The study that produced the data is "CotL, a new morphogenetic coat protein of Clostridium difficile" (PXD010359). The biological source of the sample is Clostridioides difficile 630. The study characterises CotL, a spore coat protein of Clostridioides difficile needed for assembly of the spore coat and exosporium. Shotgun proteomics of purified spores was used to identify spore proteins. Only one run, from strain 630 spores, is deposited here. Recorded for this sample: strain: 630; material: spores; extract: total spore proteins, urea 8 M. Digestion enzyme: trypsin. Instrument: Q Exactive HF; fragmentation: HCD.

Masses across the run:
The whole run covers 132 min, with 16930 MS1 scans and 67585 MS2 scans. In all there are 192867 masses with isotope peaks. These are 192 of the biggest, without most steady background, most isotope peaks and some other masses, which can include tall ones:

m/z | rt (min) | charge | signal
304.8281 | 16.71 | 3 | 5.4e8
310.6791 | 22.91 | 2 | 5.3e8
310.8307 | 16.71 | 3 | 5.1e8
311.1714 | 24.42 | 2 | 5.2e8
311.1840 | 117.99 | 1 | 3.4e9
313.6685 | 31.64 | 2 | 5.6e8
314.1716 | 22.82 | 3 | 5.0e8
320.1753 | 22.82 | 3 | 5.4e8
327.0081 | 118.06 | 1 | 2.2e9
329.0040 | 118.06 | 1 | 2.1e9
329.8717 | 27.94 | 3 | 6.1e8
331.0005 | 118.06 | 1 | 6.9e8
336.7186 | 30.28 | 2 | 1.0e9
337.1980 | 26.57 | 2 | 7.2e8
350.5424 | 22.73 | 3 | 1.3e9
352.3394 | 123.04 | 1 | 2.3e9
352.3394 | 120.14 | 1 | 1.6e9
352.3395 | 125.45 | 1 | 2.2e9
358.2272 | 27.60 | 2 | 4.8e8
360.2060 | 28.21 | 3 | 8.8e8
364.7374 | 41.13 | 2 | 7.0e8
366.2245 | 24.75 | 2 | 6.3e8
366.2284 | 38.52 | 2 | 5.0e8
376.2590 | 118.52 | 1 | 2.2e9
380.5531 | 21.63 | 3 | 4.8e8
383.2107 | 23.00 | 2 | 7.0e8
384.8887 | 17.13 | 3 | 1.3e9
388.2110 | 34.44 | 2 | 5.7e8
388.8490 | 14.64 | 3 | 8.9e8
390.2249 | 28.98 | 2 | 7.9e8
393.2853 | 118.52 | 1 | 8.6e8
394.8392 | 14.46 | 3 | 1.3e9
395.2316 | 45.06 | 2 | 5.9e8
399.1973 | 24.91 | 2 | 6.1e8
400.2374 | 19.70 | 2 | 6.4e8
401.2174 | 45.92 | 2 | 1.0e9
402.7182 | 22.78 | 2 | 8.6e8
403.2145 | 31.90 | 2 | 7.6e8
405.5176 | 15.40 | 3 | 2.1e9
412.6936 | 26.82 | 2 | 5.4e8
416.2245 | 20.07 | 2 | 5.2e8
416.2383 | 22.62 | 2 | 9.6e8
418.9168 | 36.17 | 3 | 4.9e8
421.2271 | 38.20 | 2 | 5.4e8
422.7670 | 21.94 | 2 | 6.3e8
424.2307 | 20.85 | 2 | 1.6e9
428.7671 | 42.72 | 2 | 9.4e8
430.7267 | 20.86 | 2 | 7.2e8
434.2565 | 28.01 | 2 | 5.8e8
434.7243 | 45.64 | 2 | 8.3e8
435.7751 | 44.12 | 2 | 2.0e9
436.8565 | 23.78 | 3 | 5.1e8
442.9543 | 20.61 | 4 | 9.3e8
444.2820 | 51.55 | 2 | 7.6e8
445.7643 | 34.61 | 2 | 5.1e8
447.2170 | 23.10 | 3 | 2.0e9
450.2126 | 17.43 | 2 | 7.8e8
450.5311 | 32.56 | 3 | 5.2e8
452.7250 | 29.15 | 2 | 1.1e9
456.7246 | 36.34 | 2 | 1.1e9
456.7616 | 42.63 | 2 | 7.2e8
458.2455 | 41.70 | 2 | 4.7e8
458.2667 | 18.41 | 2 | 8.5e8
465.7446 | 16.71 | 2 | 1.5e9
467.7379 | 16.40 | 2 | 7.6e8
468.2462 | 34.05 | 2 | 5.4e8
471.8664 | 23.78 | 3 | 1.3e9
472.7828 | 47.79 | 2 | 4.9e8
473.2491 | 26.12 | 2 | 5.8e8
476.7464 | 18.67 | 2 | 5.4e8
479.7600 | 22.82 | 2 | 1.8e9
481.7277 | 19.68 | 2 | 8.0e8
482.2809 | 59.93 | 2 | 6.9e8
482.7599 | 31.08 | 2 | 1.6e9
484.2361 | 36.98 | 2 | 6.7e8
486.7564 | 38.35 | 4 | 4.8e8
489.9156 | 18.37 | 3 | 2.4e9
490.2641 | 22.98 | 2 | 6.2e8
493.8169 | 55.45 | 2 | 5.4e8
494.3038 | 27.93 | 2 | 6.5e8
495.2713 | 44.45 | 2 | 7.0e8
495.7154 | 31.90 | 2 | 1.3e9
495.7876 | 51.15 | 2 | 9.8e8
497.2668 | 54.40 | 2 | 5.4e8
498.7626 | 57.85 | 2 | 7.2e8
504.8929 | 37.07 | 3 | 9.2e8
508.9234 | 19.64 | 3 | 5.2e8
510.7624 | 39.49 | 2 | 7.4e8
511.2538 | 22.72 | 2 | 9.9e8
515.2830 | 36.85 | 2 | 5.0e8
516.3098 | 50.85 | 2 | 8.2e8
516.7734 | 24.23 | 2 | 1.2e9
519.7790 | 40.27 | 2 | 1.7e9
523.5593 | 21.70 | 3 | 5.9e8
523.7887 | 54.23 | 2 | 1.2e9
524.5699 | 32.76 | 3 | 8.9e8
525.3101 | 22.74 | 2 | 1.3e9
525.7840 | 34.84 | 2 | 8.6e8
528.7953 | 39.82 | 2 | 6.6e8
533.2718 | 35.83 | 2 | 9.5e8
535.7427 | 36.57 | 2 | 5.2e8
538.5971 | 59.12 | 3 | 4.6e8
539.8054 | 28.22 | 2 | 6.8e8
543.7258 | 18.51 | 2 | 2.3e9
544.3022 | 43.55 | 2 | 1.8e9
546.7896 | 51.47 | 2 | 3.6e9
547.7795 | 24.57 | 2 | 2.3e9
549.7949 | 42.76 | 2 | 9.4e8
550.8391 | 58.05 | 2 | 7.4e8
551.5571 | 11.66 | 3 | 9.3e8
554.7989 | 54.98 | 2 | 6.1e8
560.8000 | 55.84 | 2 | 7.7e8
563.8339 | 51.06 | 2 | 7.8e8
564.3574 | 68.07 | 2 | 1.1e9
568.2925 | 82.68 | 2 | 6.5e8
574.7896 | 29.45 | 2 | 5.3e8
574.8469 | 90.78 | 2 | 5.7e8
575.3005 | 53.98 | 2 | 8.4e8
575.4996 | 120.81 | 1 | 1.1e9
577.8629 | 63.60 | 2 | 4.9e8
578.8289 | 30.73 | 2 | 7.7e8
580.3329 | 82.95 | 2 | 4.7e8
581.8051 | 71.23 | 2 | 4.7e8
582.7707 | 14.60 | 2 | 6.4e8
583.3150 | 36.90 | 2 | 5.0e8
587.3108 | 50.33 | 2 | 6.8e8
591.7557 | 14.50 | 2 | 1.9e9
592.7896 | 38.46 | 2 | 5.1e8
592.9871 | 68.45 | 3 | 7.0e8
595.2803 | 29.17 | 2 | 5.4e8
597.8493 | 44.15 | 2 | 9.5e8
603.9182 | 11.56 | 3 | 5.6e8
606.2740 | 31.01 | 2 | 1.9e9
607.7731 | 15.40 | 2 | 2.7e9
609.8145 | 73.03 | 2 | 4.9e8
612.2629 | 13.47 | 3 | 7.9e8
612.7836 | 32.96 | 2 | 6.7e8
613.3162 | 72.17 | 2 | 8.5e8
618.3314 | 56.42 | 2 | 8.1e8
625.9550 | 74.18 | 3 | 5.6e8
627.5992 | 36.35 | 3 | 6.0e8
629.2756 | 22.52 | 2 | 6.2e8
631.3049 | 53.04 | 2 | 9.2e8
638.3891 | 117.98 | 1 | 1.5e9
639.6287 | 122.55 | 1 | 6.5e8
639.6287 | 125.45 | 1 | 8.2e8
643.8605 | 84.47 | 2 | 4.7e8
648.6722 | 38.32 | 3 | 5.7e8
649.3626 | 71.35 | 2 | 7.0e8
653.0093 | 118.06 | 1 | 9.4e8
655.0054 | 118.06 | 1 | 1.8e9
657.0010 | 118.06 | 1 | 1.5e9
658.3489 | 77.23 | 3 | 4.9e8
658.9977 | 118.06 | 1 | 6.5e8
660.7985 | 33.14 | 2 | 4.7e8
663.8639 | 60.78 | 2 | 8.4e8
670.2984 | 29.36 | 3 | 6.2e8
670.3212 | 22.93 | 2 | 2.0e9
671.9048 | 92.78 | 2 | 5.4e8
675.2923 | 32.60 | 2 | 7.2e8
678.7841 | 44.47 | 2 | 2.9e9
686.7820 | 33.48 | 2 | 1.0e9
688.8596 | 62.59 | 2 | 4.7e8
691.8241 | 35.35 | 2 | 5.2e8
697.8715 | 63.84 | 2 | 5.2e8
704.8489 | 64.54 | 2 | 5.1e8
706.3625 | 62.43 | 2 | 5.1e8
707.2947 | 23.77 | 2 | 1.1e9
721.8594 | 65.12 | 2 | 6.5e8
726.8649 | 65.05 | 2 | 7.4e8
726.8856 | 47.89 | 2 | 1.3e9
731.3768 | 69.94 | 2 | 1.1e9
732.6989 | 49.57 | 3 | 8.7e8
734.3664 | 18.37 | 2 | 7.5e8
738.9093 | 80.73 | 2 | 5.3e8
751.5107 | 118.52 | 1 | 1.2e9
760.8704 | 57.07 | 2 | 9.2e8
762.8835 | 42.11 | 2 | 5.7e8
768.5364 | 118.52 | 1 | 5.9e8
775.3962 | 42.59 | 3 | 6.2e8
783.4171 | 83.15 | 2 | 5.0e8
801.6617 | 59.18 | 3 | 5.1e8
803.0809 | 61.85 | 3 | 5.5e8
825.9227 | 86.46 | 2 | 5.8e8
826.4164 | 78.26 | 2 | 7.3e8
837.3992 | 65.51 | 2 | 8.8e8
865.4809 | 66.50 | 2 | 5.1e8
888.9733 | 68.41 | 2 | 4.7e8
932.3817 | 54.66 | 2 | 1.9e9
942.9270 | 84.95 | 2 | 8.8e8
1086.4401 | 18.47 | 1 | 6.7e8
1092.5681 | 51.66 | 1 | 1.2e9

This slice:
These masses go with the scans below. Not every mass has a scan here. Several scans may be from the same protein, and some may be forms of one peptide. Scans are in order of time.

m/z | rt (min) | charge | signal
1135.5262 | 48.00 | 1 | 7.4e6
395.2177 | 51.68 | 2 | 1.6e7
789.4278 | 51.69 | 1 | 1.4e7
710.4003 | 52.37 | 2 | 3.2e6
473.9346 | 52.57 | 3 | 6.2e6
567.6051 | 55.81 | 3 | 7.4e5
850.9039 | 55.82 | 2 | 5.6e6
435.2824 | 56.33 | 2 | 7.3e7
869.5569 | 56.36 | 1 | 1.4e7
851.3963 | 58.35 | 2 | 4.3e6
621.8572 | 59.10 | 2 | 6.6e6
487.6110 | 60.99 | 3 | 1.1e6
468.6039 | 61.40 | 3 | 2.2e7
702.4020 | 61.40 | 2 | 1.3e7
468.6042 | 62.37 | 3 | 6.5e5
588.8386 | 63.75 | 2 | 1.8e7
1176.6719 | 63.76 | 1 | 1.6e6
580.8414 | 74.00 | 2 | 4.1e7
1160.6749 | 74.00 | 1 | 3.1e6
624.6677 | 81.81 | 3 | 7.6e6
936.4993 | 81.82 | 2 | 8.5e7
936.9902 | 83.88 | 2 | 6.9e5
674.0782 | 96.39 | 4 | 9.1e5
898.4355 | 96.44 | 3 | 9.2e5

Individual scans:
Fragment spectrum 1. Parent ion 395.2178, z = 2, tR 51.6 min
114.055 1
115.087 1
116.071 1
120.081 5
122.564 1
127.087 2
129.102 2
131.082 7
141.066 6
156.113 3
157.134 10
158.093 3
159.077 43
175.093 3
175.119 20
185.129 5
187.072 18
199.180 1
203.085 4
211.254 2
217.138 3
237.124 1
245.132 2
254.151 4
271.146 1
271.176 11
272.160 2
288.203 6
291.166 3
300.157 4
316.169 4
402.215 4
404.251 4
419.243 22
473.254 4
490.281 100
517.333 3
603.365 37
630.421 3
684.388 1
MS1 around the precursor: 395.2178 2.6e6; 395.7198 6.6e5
Peptide matches:
#1 DAIAMLR, confident, 99%
Protein: Elongation factor G (EF-G) (fusA1, Q18CA6)
Fragment matches:
114.055 1 ?
115.087 1 ?
116.071 1 ?
120.081 5 ?
122.564 1 ?
127.087 2 ?
129.102 2 ?
131.082 7 ?
141.066 6 ?
156.113 3 ?
157.134 10 int AI-CO
158.093 3 y1-NH3
159.077 43 a2
175.093 3 ?
175.119 20 y1
185.129 5 int AI
187.072 18 b2
199.180 1 ?
203.085 4 int AM
211.254 2 ?
217.138 3 int ML-CO
237.124 1 ?
245.132 2 int ML
254.151 4 ?
271.146 1 ?
271.176 11 y2-NH3
272.160 2 a3
288.203 6 y2
291.166 3 ?
300.157 4 b3
316.169 4 int IAM
402.215 4 y3-NH3
404.251 4 ?
419.243 22 y3
473.254 4 y4-NH3
490.281 100 y4
517.333 3 ?
603.365 37 y5
630.421 3 ?
684.388 1 ?

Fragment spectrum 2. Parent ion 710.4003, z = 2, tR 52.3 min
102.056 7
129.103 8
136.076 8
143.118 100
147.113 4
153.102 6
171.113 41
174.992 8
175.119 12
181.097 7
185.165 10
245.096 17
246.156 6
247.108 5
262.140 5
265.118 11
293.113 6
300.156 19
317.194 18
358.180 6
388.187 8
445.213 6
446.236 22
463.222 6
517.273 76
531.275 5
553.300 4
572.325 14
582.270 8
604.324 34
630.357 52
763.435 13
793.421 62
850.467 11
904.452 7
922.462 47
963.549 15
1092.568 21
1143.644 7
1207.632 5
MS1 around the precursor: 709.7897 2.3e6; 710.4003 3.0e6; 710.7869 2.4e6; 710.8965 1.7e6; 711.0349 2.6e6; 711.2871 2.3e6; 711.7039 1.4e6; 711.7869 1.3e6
Peptide matches:
#1 IVPM[Oxidation]ISPIYKDK, confident, 99%
Protein: Elongation factor G (EF-G) (fusA1, Q18CA6)
Fragment matches:
102.056 7 ?
129.103 8 y1-H2O
136.076 8 Imm-Y
143.118 100 ?
147.113 4 y1
153.102 6 ?
171.113 41 ?
174.992 8 ?
175.119 12 ?
181.097 7 ?
185.165 10 a2
245.096 17 ?
246.156 6 ?
247.108 5 ?
262.140 5 y2
265.118 11 ?
293.113 6 ?
300.156 19 ?
317.194 18 ?
358.180 6 ?
388.187 8 ?
445.213 6 ?
446.236 22 ?
463.222 6 ?
517.273 76 ?
531.275 5 ?
553.300 4 y4
572.325 14 y10-CH4SO 2+
582.270 8 ?
604.324 34 y10 2+
630.357 52 ?
763.435 13 y6
793.421 62 ?
850.467 11 y7
904.452 7 ?
922.462 47 ?
963.549 15 y8
1092.568 21 y9-H2O
1143.644 7 y10-CH4SO
1207.632 5 y10

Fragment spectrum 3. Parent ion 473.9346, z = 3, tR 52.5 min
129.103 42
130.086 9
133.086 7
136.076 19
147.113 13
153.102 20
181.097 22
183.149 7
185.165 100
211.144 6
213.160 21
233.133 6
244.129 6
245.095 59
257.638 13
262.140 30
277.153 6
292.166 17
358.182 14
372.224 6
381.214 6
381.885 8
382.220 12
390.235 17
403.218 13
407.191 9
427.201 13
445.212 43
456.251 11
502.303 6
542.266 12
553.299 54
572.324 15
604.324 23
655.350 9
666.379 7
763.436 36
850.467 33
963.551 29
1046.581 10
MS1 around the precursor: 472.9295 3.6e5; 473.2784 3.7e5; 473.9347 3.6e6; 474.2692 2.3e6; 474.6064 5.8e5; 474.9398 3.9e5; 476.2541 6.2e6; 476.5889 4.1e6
Same neutral mass as scan 2, in a different charge state and at about the same time. Shared peaks include that scan's y1, y2, y4, y6, y7, y8 and y10 2+.
Peptide matches:
#1 IVPM[Oxidation]ISPIYKDK, confident, 99%
Protein: Elongation factor G (EF-G) (fusA1, Q18CA6)
Fragment matches:
129.103 42 y1-H2O
130.086 9 y1-NH3
133.086 7 ?
136.076 19 Imm-Y
147.113 13 y1
153.102 20 ?
181.097 22 ?
183.149 7 int PI-CO
185.165 100 a2
211.144 6 int PI
213.160 21 b2
233.133 6 ?
244.129 6 y2-H2O
245.095 59 int PM[Oxidation]
257.638 13 ?
262.140 30 y2
277.153 6 y4 2+
292.166 17 int YK
358.182 14 int PM[Oxidation]I
372.224 6 y3-H2O
381.214 6 ?
381.885 8 ?
382.220 12 y6 2+
390.235 17 y3
403.218 13 y10 3+
407.191 9 int YKD
427.201 13 ?
445.212 43 int PM[Oxidation]IS
456.251 11 ?
502.303 6 int PIYK
542.266 12 int PM[Oxidation]ISP
553.299 54 y4
572.324 15 y10-CH4SO 2+
604.324 23 y10 2+
655.350 9 int PM[Oxidation]ISPI
666.379 7 y5
763.436 36 y6
850.467 33 y7
963.551 29 y8
1046.581 10 ?

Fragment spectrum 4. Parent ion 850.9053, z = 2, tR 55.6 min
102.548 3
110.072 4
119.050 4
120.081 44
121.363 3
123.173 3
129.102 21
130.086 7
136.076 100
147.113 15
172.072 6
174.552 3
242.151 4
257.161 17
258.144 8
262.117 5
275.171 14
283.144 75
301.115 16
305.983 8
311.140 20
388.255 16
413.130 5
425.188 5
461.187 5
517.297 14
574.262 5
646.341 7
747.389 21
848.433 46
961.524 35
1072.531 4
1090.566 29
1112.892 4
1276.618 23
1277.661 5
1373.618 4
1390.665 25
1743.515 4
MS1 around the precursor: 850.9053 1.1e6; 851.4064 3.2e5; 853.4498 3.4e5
Peptide matches:
#1 YFNGEELTTEEIQK, confident, 99%
Protein: Elongation factor G (EF-G) (fusA1, Q18CA6)
Fragment matches:
102.548 3 ?
110.072 4 ?
119.050 4 ?
120.081 44 Imm-F
121.363 3 ?
123.173 3 ?
129.102 21 y1-H2O
130.086 7 y1-NH3
136.076 100 Imm-Y
147.113 15 y1
172.072 6 int NG
174.552 3 ?
242.151 4 int IQ
257.161 17 y2-H2O
258.144 8 y2-NH3
262.117 5 int FN
275.171 14 y2
283.144 75 a2
301.115 16 int NGE
305.983 8 ?
311.140 20 b2
388.255 16 y3
413.130 5 ?
425.188 5 b3
461.187 5 int TTEE
517.297 14 y4
574.262 5 ?
646.341 7 y5
747.389 21 y6
848.433 46 y7
961.524 35 y8
1072.531 4 ?
1090.566 29 y9
1112.892 4 ?
1276.618 23 y11
1277.661 5 ?
1373.618 4 y12-NH3
1390.665 25 y12
1743.515 4 ?

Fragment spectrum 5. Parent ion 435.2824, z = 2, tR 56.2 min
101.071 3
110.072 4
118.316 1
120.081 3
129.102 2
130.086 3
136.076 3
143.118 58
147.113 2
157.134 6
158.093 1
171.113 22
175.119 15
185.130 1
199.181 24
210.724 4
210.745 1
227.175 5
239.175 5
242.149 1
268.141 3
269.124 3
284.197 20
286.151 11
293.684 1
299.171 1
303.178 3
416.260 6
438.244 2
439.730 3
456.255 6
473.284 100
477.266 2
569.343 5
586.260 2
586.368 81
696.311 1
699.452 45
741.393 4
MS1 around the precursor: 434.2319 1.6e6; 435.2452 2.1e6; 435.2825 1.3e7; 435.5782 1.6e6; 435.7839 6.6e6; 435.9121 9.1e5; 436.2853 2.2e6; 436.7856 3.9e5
Peptide matches:
#1 GIIIGIQR, confident, 99%
Protein: Elongation factor G (EF-G) (fusA1, Q18CA6)
Fragment matches:
101.071 3 Imm-Q
110.072 4 ?
118.316 1 ?
120.081 3 ?
129.102 2 ?
130.086 3 ?
136.076 3 ?
143.118 58 a2
147.113 2 ?
157.134 6 ?
158.093 1 y1-NH3
171.113 22 b2
175.119 15 y1
185.130 1 ?
199.181 24 int II-CO
210.724 4 ?
210.745 1 ?
227.175 5 int II
239.175 5 ?
242.149 1 int IQ
268.141 3 ?
269.124 3 ?
284.197 20 b3
286.151 11 y2-NH3
293.684 1 y5 2+
299.171 1 int GIQ
303.178 3 y2
416.260 6 y3
438.244 2 ?
439.730 3 ?
456.255 6 y4-NH3
473.284 100 y4
477.266 2 ?
569.343 5 y5-NH3
586.260 2 ?
586.368 81 y5
696.311 1 ?
699.452 45 y6
741.393 4 ?

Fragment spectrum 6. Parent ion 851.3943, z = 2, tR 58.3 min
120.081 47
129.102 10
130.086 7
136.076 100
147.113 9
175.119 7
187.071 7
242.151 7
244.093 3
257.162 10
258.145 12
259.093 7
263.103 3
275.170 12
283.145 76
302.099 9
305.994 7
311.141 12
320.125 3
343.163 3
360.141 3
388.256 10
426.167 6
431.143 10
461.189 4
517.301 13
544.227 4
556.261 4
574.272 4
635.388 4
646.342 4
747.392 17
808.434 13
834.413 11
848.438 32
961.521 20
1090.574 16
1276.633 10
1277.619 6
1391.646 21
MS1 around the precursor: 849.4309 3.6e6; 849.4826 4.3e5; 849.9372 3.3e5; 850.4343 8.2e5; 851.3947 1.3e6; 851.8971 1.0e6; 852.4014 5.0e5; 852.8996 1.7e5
Against scan 4, the neutral mass is about 0.98 Da heavier. Shared peaks include scan 4's y3, y4, y5, y6, y7, y8, y9 and y11. Shifted by that mass: scan 4's b3 to 426.167, y12 to 1391.646.
Peptide matches:
#1 YFN[Deamidated]GEELTTEEIQK, confident, 99%
Protein: Elongation factor G (EF-G) (fusA1, Q18CA6)
Fragment matches:
120.081 47 Imm-F
129.102 10 y1-H2O
130.086 7 y1-NH3
136.076 100 Imm-Y
147.113 9 y1
175.119 7 ?
187.071 7 int GE
242.151 7 int IQ
244.093 3 ?
257.162 10 y2-H2O
258.145 12 y2-NH3
259.093 7 int EE
263.103 3 int FN[Deamidated]
275.170 12 y2
283.145 76 a2
302.099 9 int N[Deamidated]GE
305.994 7 ?
311.141 12 b2
320.125 3 int FN[Deamidated]G
343.163 3 ?
360.141 3 int TEE
388.256 10 y3
426.167 6 b3
431.143 10 int N[Deamidated]GEE
461.189 4 int TTEE
517.301 13 y4
544.227 4 ?
556.261 4 ?
574.272 4 ?
635.388 4 ?
646.342 4 y5
747.392 17 y6
808.434 13 ?
834.413 11 ?
848.438 32 y7
961.521 20 y8
1090.574 16 y9
1276.633 10 y11
1277.619 6 ?
1391.646 21 y12

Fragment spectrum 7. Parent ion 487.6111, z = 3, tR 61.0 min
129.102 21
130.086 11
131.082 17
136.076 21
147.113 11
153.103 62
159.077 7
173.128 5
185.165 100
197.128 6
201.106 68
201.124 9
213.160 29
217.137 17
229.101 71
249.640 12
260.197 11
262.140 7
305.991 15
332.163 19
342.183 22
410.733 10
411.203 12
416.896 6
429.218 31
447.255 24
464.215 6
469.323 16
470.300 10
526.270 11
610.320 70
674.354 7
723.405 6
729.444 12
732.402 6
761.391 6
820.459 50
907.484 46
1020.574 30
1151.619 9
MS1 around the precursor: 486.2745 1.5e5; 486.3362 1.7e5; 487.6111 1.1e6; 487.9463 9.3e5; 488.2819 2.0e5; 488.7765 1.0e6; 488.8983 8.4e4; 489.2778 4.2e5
Compared with scan 3, the neutral mass is about 41.03 Da heavier. Recurring here: that scan's b2, y1 and y2. Shifted by that mass, divided by the ion's charge: that scan's y10 3+ to 416.896.
Peptide matches:
#1 IVPMISPIYK[Carbamidomethyl]DK, likely, 75%
Protein: Elongation factor G (EF-G) (fusA1, Q18CA6), if the peptide is right
Fragment matches:
129.102 21 y1-H2O
130.086 11 y1-NH3
131.082 17 ?
136.076 21 Imm-Y
147.113 11 y1
153.103 62 ?
159.077 7 ?
173.128 5 int IS-CO
185.165 100 a2
197.128 6 int VP
201.106 68 int PM-CO
201.124 9 int IS
213.160 29 b2
217.137 17 ?
229.101 71 int PM
249.640 12 ?
260.197 11 ?
262.140 7 y2
305.991 15 ?
332.163 19 int MIS
342.183 22 int PMI
410.733 10 y6 2+
411.203 12 ?
416.896 6 y10 3+
429.218 31 int PMIS
447.255 24 y3
464.215 6 int YK[Carbamidomethyl]D
469.323 16 ?
470.300 10 ?
526.270 11 int PMISP
610.320 70 y4
674.354 7 int PIYK[Carbamidomethyl]D
723.405 6 y5
729.444 12 ?
732.402 6 ?
761.391 6 ?
820.459 50 y6
907.484 46 y7
1020.574 30 y8
1151.619 9 y9

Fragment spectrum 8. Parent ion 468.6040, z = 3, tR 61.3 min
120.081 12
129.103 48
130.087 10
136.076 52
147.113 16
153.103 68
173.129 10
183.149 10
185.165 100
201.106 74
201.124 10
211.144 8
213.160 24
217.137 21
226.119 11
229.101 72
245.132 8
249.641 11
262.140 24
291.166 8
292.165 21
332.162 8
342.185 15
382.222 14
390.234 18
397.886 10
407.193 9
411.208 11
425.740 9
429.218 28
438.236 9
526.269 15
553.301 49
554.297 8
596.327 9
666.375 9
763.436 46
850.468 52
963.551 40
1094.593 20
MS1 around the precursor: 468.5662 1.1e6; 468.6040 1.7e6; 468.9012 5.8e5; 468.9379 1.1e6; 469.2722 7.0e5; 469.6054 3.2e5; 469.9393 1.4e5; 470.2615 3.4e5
Against scan 3, the neutral mass is about 15.99 Da lighter. Recurring here: scan 3's y1, y2, y3, y4, y6, y6 2+, y7 and y8. Moved by the same mass, divided by the ion's charge: that scan's y10 2+ to 596.327, y10 3+ to 397.886.
Peptide matches:
#1 IVPMISPIYKDK, confident, 99%
Protein: Elongation factor G (EF-G) (fusA1, Q18CA6)
Fragment matches:
120.081 12 ?
129.103 48 y1-H2O
130.087 10 y1-NH3
136.076 52 Imm-Y
147.113 16 y1
153.103 68 ?
173.129 10 int IS-CO
183.149 10 int PI-CO
185.165 100 a2
201.106 74 int PM-CO
201.124 10 int IS
211.144 8 int PI
213.160 24 b2
217.137 21 int MI-CO
226.119 11 ?
229.101 72 int PM
245.132 8 int MI
249.641 11 ?
262.140 24 y2
291.166 8 ?
292.165 21 int YK
332.162 8 int MIS
342.185 15 int PMI
382.222 14 y6 2+
390.234 18 y3
397.886 10 y10 3+
407.193 9 int YKD
411.208 11 ?
425.740 9 y7 2+
429.218 28 int PMIS
438.236 9 ?
526.269 15 int PMISP
553.301 49 y4
554.297 8 ?
596.327 9 y10 2+
666.375 9 ?
763.436 46 y6
850.468 52 y7
963.551 40 y8
1094.593 20 y9

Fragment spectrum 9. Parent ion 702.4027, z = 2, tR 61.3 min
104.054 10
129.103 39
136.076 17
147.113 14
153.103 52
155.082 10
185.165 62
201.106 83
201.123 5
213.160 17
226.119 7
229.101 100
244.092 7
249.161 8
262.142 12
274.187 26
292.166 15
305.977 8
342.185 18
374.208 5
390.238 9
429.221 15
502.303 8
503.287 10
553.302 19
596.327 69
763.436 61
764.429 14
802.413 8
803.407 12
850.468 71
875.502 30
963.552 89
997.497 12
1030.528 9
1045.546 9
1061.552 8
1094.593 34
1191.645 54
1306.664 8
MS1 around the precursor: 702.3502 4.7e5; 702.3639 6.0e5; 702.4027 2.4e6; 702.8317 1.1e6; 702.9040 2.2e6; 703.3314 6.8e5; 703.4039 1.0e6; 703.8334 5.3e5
Same neutral mass as scan 8, at another charge and at about the same time. Shared peaks include scan 8's y2, y3, y4, y6, y7, y8, y9 and y10 2+.
Peptide matches:
#1 IVPMISPIYKDK, confident, 99%
Protein: Elongation factor G (EF-G) (fusA1, Q18CA6)
Fragment matches:
104.054 10 Imm-M
129.103 39 y1-H2O
136.076 17 Imm-Y
147.113 14 y1
153.103 52 ?
155.082 10 ?
185.165 62 a2
201.106 83 int PM-CO
201.123 5 int IS
213.160 17 b2
226.119 7 ?
229.101 100 int PM
244.092 7 ?
249.161 8 ?
262.142 12 y2
274.187 26 ?
292.166 15 int YK
305.977 8 ?
342.185 18 int PMI
374.208 5 int PIY
390.238 9 y3
429.221 15 ?
502.303 8 int PIYK
503.287 10 ?
553.302 19 y4
596.327 69 y10 2+
763.436 61 y6
764.429 14 ?
802.413 8 ?
803.407 12 ?
850.468 71 y7
875.502 30 ?
963.552 89 y8
997.497 12 ?
1030.528 9 ?
1045.546 9 ?
1061.552 8 ?
1094.593 34 y9
1191.645 54 y10
1306.664 8 ?

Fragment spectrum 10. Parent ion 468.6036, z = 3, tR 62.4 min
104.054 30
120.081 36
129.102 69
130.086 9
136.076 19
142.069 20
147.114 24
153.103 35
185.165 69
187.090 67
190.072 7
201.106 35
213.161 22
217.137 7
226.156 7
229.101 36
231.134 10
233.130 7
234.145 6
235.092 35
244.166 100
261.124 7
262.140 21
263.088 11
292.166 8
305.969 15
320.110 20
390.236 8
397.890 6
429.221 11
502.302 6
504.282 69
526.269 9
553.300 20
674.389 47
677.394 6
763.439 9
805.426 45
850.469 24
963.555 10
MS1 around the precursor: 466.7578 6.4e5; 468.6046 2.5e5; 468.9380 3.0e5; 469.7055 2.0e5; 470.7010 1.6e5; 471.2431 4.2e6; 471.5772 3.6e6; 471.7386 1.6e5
The same precursor as scan 8. Recurring here: scan 8's y1, y2, y3, y4, y6, y7, y8 and y10 3+.
Peptide matches:
#1 IVPMISPIYKDK, confident, 99%
Protein: Elongation factor G (EF-G) (fusA1, Q18CA6)
Fragment matches:
104.054 30 Imm-M
120.081 36 ?
129.102 69 y1-H2O
130.086 9 y1-NH3
136.076 19 Imm-Y
142.069 20 ?
147.114 24 y1
153.103 35 ?
185.165 69 a2
187.090 67 ?
190.072 7 ?
201.106 35 ?
213.161 22 b2
217.137 7 ?
226.156 7 ?
229.101 36 ?
231.134 10 ?
233.130 7 ?
234.145 6 ?
235.092 35 ?
244.166 100 ?
261.124 7 ?
262.140 21 y2
263.088 11 ?
292.166 8 ?
305.969 15 ?
320.110 20 ?
390.236 8 y3
397.890 6 y10 3+
429.221 11 int PMIS
502.302 6 int PIYK
504.282 69 ?
526.269 9 int PMISP
553.300 20 y4
674.389 47 ?
677.394 6 ?
763.439 9 y6
805.426 45 ?
850.469 24 y7
963.555 10 y8

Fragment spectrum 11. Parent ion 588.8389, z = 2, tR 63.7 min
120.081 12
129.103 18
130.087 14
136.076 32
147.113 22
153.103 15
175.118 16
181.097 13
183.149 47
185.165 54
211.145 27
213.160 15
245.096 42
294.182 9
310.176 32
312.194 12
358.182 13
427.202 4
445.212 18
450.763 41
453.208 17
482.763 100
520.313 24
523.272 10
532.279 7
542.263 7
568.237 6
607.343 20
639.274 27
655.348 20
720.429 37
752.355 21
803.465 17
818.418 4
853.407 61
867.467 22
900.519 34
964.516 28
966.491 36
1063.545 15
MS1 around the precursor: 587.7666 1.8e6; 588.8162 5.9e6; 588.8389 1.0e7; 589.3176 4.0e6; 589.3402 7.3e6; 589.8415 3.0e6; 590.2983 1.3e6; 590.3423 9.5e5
Against scan 3, the neutral mass is about 243.12 Da lighter. Shared peaks include that scan's b2 and y1. Shifted by that mass, divided by the ion's charge: scan 3's y4 to 310.176 (y2 here), y6 to 520.313 (y4 here), y7 to 607.343 (y5 here), y8 to 720.429 (y6 here), y10 2+ to 482.763 (y8 2+ here).
Peptide matches:
#1 IVPM[Oxidation]ISPIYK, confident, 99%
Protein: Elongation factor G (EF-G) (fusA1, Q18CA6)
Fragment matches:
120.081 12 ?
129.103 18 y1-H2O
130.087 14 y1-NH3
136.076 32 Imm-Y
147.113 22 y1
153.103 15 ?
175.118 16 ?
181.097 13 ?
183.149 47 int PI-CO
185.165 54 a2
211.145 27 int PI
213.160 15 b2
245.096 42 int PM[Oxidation]
294.182 9 ?
310.176 32 y2
312.194 12 ?
358.182 13 int PM[Oxidation]I
427.202 4 ?
445.212 18 int PM[Oxidation]IS
450.763 41 y8-CH4SO 2+
453.208 17 ?
482.763 100 y8 2+
520.313 24 y4
523.272 10 ?
532.279 7 ?
542.263 7 int PM[Oxidation]ISP
568.237 6 ?
607.343 20 y5
639.274 27 ?
655.348 20 int PM[Oxidation]ISPI
720.429 37 y6
752.355 21 ?
803.465 17 y7-CH4SO
818.418 4 ?
853.407 61 ?
867.467 22 y7
900.519 34 y8-CH4SO
964.516 28 y8
966.491 36 ?
1063.545 15 ?

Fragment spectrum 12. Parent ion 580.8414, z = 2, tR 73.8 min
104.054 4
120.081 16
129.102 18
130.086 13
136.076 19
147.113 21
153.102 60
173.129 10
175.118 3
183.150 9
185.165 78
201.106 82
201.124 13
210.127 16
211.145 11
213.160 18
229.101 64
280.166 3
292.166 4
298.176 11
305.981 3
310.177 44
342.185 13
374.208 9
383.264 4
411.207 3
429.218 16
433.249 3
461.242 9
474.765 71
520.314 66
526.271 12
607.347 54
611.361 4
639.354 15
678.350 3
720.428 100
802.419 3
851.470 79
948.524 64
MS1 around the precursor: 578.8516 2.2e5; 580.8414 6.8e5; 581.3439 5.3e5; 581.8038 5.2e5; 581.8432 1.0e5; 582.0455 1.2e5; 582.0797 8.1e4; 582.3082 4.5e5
Relative to scan 11, the neutral mass is about 15.99 Da lighter. The peaks in common include scan 11's b2, y1, y2, y4, y5 and y6. Moved by the same mass, divided by the ion's charge: scan 11's y7 to 851.470, y8 to 948.524, y8 2+ to 474.765.
Peptide matches:
#1 IVPMISPIYK, confident, 99%
Protein: Elongation factor G (EF-G) (fusA1, Q18CA6)
Fragment matches:
104.054 4 Imm-M
120.081 16 ?
129.102 18 y1-H2O
130.086 13 y1-NH3
136.076 19 Imm-Y
147.113 21 y1
153.102 60 ?
173.129 10 int IS-CO
175.118 3 ?
183.150 9 int PI-CO
185.165 78 a2
201.106 82 int PM-CO
201.124 13 int IS
210.127 16 ?
211.145 11 int PI
213.160 18 b2
229.101 64 int PM
280.166 3 int ISP-H2O
292.166 4 y2-H2O
298.176 11 int ISP
305.981 3 ?
310.177 44 y2
342.185 13 int PMI
374.208 9 int PIY
383.264 4 ?
411.207 3 ?
429.218 16 int PMIS
433.249 3 ?
461.242 9 int SPIY
474.765 71 y8 2+
520.314 66 y4
526.271 12 int PMISP
607.347 54 y5
611.361 4 ?
639.354 15 int PMISPI
678.350 3 ?
720.428 100 y6
802.419 3 ?
851.470 79 y7
948.524 64 y8

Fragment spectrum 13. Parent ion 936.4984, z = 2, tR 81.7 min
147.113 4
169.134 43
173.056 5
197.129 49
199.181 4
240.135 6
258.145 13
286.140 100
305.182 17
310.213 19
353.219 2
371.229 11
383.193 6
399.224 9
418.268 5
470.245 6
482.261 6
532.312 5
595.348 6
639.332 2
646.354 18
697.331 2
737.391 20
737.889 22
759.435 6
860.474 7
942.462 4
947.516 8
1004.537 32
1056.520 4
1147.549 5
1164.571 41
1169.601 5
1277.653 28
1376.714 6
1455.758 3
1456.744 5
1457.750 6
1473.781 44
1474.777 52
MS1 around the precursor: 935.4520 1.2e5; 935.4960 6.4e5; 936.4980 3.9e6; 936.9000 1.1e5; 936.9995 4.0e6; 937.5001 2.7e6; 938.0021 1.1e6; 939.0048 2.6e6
Peptide matches:
#1 GDIIPVIC[Carbamidomethyl]GSTINNIGTK, confident, 99%
Protein: Elongation factor G (EF-G) (fusA1, Q18CA6)
Fragment matches:
147.113 4 y1
169.134 43 int PV-CO
173.056 5 b2
197.129 49 int PV
199.181 4 ?
240.135 6 ?
258.145 13 a3
286.140 100 b3
305.182 17 y3
310.213 19 int IPV
353.219 2 ?
371.229 11 a4
383.193 6 ?
399.224 9 b4
418.268 5 y4
470.245 6 int PVIC[Carbamidomethyl]
482.261 6 ?
532.312 5 y5
595.348 6 b6
639.332 2 y12 2+
646.354 18 y6
697.331 2 ?
737.391 20 y14 2+
737.889 22 y14 2+ 13C
759.435 6 y7
860.474 7 ?
942.462 4 ?
947.516 8 y9
1004.537 32 y10
1056.520 4 ?
1147.549 5 y11-NH3
1164.571 41 y11
1169.601 5 ?
1277.653 28 y12
1376.714 6 y13
1455.758 3 y14-H2O
1456.744 5 y14-NH3
1457.750 6 y14-NH3 13C
1473.781 44 y14
1474.777 52 y14 13C

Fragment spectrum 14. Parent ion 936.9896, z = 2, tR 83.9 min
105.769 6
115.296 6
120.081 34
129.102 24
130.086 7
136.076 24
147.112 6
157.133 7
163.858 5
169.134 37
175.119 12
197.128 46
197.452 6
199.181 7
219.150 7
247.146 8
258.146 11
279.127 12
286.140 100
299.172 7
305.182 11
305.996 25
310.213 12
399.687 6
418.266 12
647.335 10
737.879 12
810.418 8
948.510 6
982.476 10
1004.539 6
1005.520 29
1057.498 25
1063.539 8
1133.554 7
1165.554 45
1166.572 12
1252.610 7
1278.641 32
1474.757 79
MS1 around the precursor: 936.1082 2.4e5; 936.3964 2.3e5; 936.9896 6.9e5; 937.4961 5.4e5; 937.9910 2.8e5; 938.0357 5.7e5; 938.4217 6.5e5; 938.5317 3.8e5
Compared with scan 13, the neutral mass is about 0.98 Da heavier. Shared peaks include that scan's b3, y1, y3 and y4. Moved by the same mass: scan 13's y6 to 647.335, y9 to 948.510, y10 to 1005.520, y11 to 1165.554, y12 to 1278.641.
Peptide matches:
#1 GDIIPVIC[Carbamidomethyl]GSTINN[Deamidated]IGTK, likely, 70%
#2 GDIIPVIC[Carbamidomethyl]GSTIN[Deamidated]NIGTK, unlikely, 25%
These differ only in where the modification sits.
Protein: Elongation factor G (EF-G) (fusA1, Q18CA6)
Fragment matches (top candidate):
105.769 6 ?
115.296 6 ?
120.081 34 ?
129.102 24 y1-H2O
130.086 7 y1-NH3
136.076 24 ?
147.112 6 y1
157.133 7 ?
163.858 5 ?
169.134 37 int PV-CO
175.119 12 ?
197.128 46 int PV
197.452 6 ?
199.181 7 ?
219.150 7 ?
247.146 8 ?
258.146 11 a3
279.127 12 ?
286.140 100 b3
299.172 7 ?
305.182 11 y3
305.996 25 ?
310.213 12 int IPV
399.687 6 ?
418.266 12 y4
647.335 10 y6
737.879 12 y14 2+
810.418 8 ?
948.510 6 y9
982.476 10 ?
1004.539 6 ?
1005.520 29 y10
1057.498 25 ?
1063.539 8 ?
1133.554 7 ?
1165.554 45 y11
1166.572 12 ?
1252.610 7 ?
1278.641 32 y12
1474.757 79 y14

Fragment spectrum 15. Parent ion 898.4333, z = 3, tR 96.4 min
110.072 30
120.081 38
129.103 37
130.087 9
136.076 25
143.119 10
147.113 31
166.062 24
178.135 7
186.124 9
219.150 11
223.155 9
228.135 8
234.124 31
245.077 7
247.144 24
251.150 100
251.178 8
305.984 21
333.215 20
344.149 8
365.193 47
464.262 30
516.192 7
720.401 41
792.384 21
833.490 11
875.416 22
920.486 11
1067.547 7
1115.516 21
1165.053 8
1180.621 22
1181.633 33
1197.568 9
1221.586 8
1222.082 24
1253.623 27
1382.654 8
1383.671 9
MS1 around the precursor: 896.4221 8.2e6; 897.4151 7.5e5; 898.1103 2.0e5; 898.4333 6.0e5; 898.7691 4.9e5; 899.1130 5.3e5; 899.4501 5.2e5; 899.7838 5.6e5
Peptide matches:
#1 LHNVFEN[Deamidated]IDDLEGEFKEQAMSVK, likely, 65%
#2 LHNVFENIDDLEGEFKEQAMSVK as its M+1 isotope, unlikely, 15%
Deamidation and a 13C precursor both add about 1 Da.
Protein: Elongation factor G (EF-G) (fusA1, Q18CA6), if the peptide is right
Fragment matches (top candidate):
110.072 30 Imm-H
120.081 38 Imm-F
129.103 37 y1-H2O
130.087 9 y1-NH3
136.076 25 ?
143.119 10 ?
147.113 31 y1
166.062 24 ?
178.135 7 ?
186.124 9 ?
219.150 11 int VF-CO
223.155 9 a2
228.135 8 ?
234.124 31 ?
245.077 7 int EN[Deamidated]
247.144 24 int VF
251.150 100 b2
251.178 8 ?
305.984 21 ?
333.215 20 y3
344.149 8 int N[Deamidated]ID
365.193 47 b3
464.262 30 b4
516.192 7 ?
720.401 41 ?
792.384 21 y7
833.490 11 ?
875.416 22 ?
920.486 11 y8
1067.547 7 y9
1115.516 21 b19 2+
1165.053 8 y20 2+
1180.621 22 ?
1181.633 33 ?
1197.568 9 ?
1221.586 8 ?
1222.082 24 y21 2+
1253.623 27 y11
1382.654 8 y12
1383.671 9 ?

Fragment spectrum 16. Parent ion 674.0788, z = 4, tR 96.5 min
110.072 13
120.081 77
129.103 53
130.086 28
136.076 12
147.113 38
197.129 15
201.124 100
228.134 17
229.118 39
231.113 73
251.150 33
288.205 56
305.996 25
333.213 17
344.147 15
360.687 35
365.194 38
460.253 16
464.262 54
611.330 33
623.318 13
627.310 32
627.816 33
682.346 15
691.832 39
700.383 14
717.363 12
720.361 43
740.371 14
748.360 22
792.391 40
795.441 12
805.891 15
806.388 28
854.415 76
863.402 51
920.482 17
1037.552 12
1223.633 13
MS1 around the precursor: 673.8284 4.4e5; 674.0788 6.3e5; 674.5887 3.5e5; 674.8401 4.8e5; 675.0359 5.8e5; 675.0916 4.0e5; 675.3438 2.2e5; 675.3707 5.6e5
Peptide matches:
#1 LHNVFENIDDLEGEFKEQAMSVK as its M+1 isotope, confident, 99%
Protein: Elongation factor G (EF-G) (fusA1, Q18CA6)
Fragment matches:
110.072 13 Imm-H
120.081 77 Imm-F
129.103 53 y1-H2O
130.086 28 y1-NH3
136.076 12 ?
147.113 38 y1
197.129 15 ?
201.124 100 int ID-CO
228.134 17 int NI
229.118 39 int ID
231.113 73 ?
251.150 33 b2
288.205 56 ?
305.996 25 ?
333.213 17 y3
344.147 15 int IDD
360.687 35 ?
365.194 38 b3
460.253 16 ?
464.262 54 b4
611.330 33 b5
623.318 13 ?
627.310 32 y11 2+
627.816 33 y11 2+ 13C
682.346 15 ?
691.832 39 y12 2+
700.383 14 ?
717.363 12 ?
720.361 43 ?
740.371 14 b6
748.360 22 ?
792.391 40 y7
795.441 12 ?
805.891 15 y14 2+
806.388 28 y14 2+ 13C
854.415 76 b7
863.402 51 y15 2+
920.482 17 y8
1037.552 12 ?
1223.633 13 ?

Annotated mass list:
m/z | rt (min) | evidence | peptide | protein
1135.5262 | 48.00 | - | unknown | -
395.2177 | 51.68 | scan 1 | DAIAMLR | fusA1
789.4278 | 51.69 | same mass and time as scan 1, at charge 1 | DAIAMLR | fusA1
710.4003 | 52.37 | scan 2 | IVPM[Oxidation]ISPIYKDK | fusA1
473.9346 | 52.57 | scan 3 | IVPM[Oxidation]ISPIYKDK | fusA1
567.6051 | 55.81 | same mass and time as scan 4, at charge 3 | YFNGEELTTEEIQK | fusA1
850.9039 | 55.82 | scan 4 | YFNGEELTTEEIQK | fusA1
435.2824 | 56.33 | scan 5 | GIIIGIQR | fusA1
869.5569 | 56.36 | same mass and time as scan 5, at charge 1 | GIIIGIQR | fusA1
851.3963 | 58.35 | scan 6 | YFN[Deamidated]GEELTTEEIQK | fusA1
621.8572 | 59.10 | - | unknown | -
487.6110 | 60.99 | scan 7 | IVPMISPIYK[Carbamidomethyl]DK (uncertain) | fusA1, if the peptide is right
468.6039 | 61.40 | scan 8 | IVPMISPIYKDK | fusA1
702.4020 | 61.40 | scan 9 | IVPMISPIYKDK | fusA1
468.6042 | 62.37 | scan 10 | IVPMISPIYKDK | fusA1
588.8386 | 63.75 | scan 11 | IVPM[Oxidation]ISPIYK | fusA1
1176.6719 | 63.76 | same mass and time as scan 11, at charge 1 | IVPM[Oxidation]ISPIYK | fusA1
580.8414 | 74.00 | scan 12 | IVPMISPIYK | fusA1
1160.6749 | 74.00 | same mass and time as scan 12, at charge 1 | IVPMISPIYK | fusA1
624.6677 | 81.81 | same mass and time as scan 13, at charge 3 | GDIIPVIC[Carbamidomethyl]GSTINNIGTK | fusA1
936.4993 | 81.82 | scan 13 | GDIIPVIC[Carbamidomethyl]GSTINNIGTK | fusA1
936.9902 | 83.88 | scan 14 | GDIIPVIC[Carbamidomethyl]GSTINN[Deamidated]IGTK (site uncertain) | fusA1
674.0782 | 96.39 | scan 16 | LHNVFENIDDLEGEFKEQAMSVK as its M+1 isotope | fusA1
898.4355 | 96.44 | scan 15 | LHNVFEN[Deamidated]IDDLEGEFKEQAMSVK (uncertain) | fusA1, if the peptide is right

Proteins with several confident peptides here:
- Scans 1, 2, 3, 4, 5, 6, 8, 9, 10, 11, 12, 13, 14 and 16: 7 peptides of Elongation factor G (EF-G) (fusA1, Q18CA6). These scans cover residues 130-136, 143-154, 159-181 and 199-238 of its 642 residues. Scans 7 and 15 may belong here too.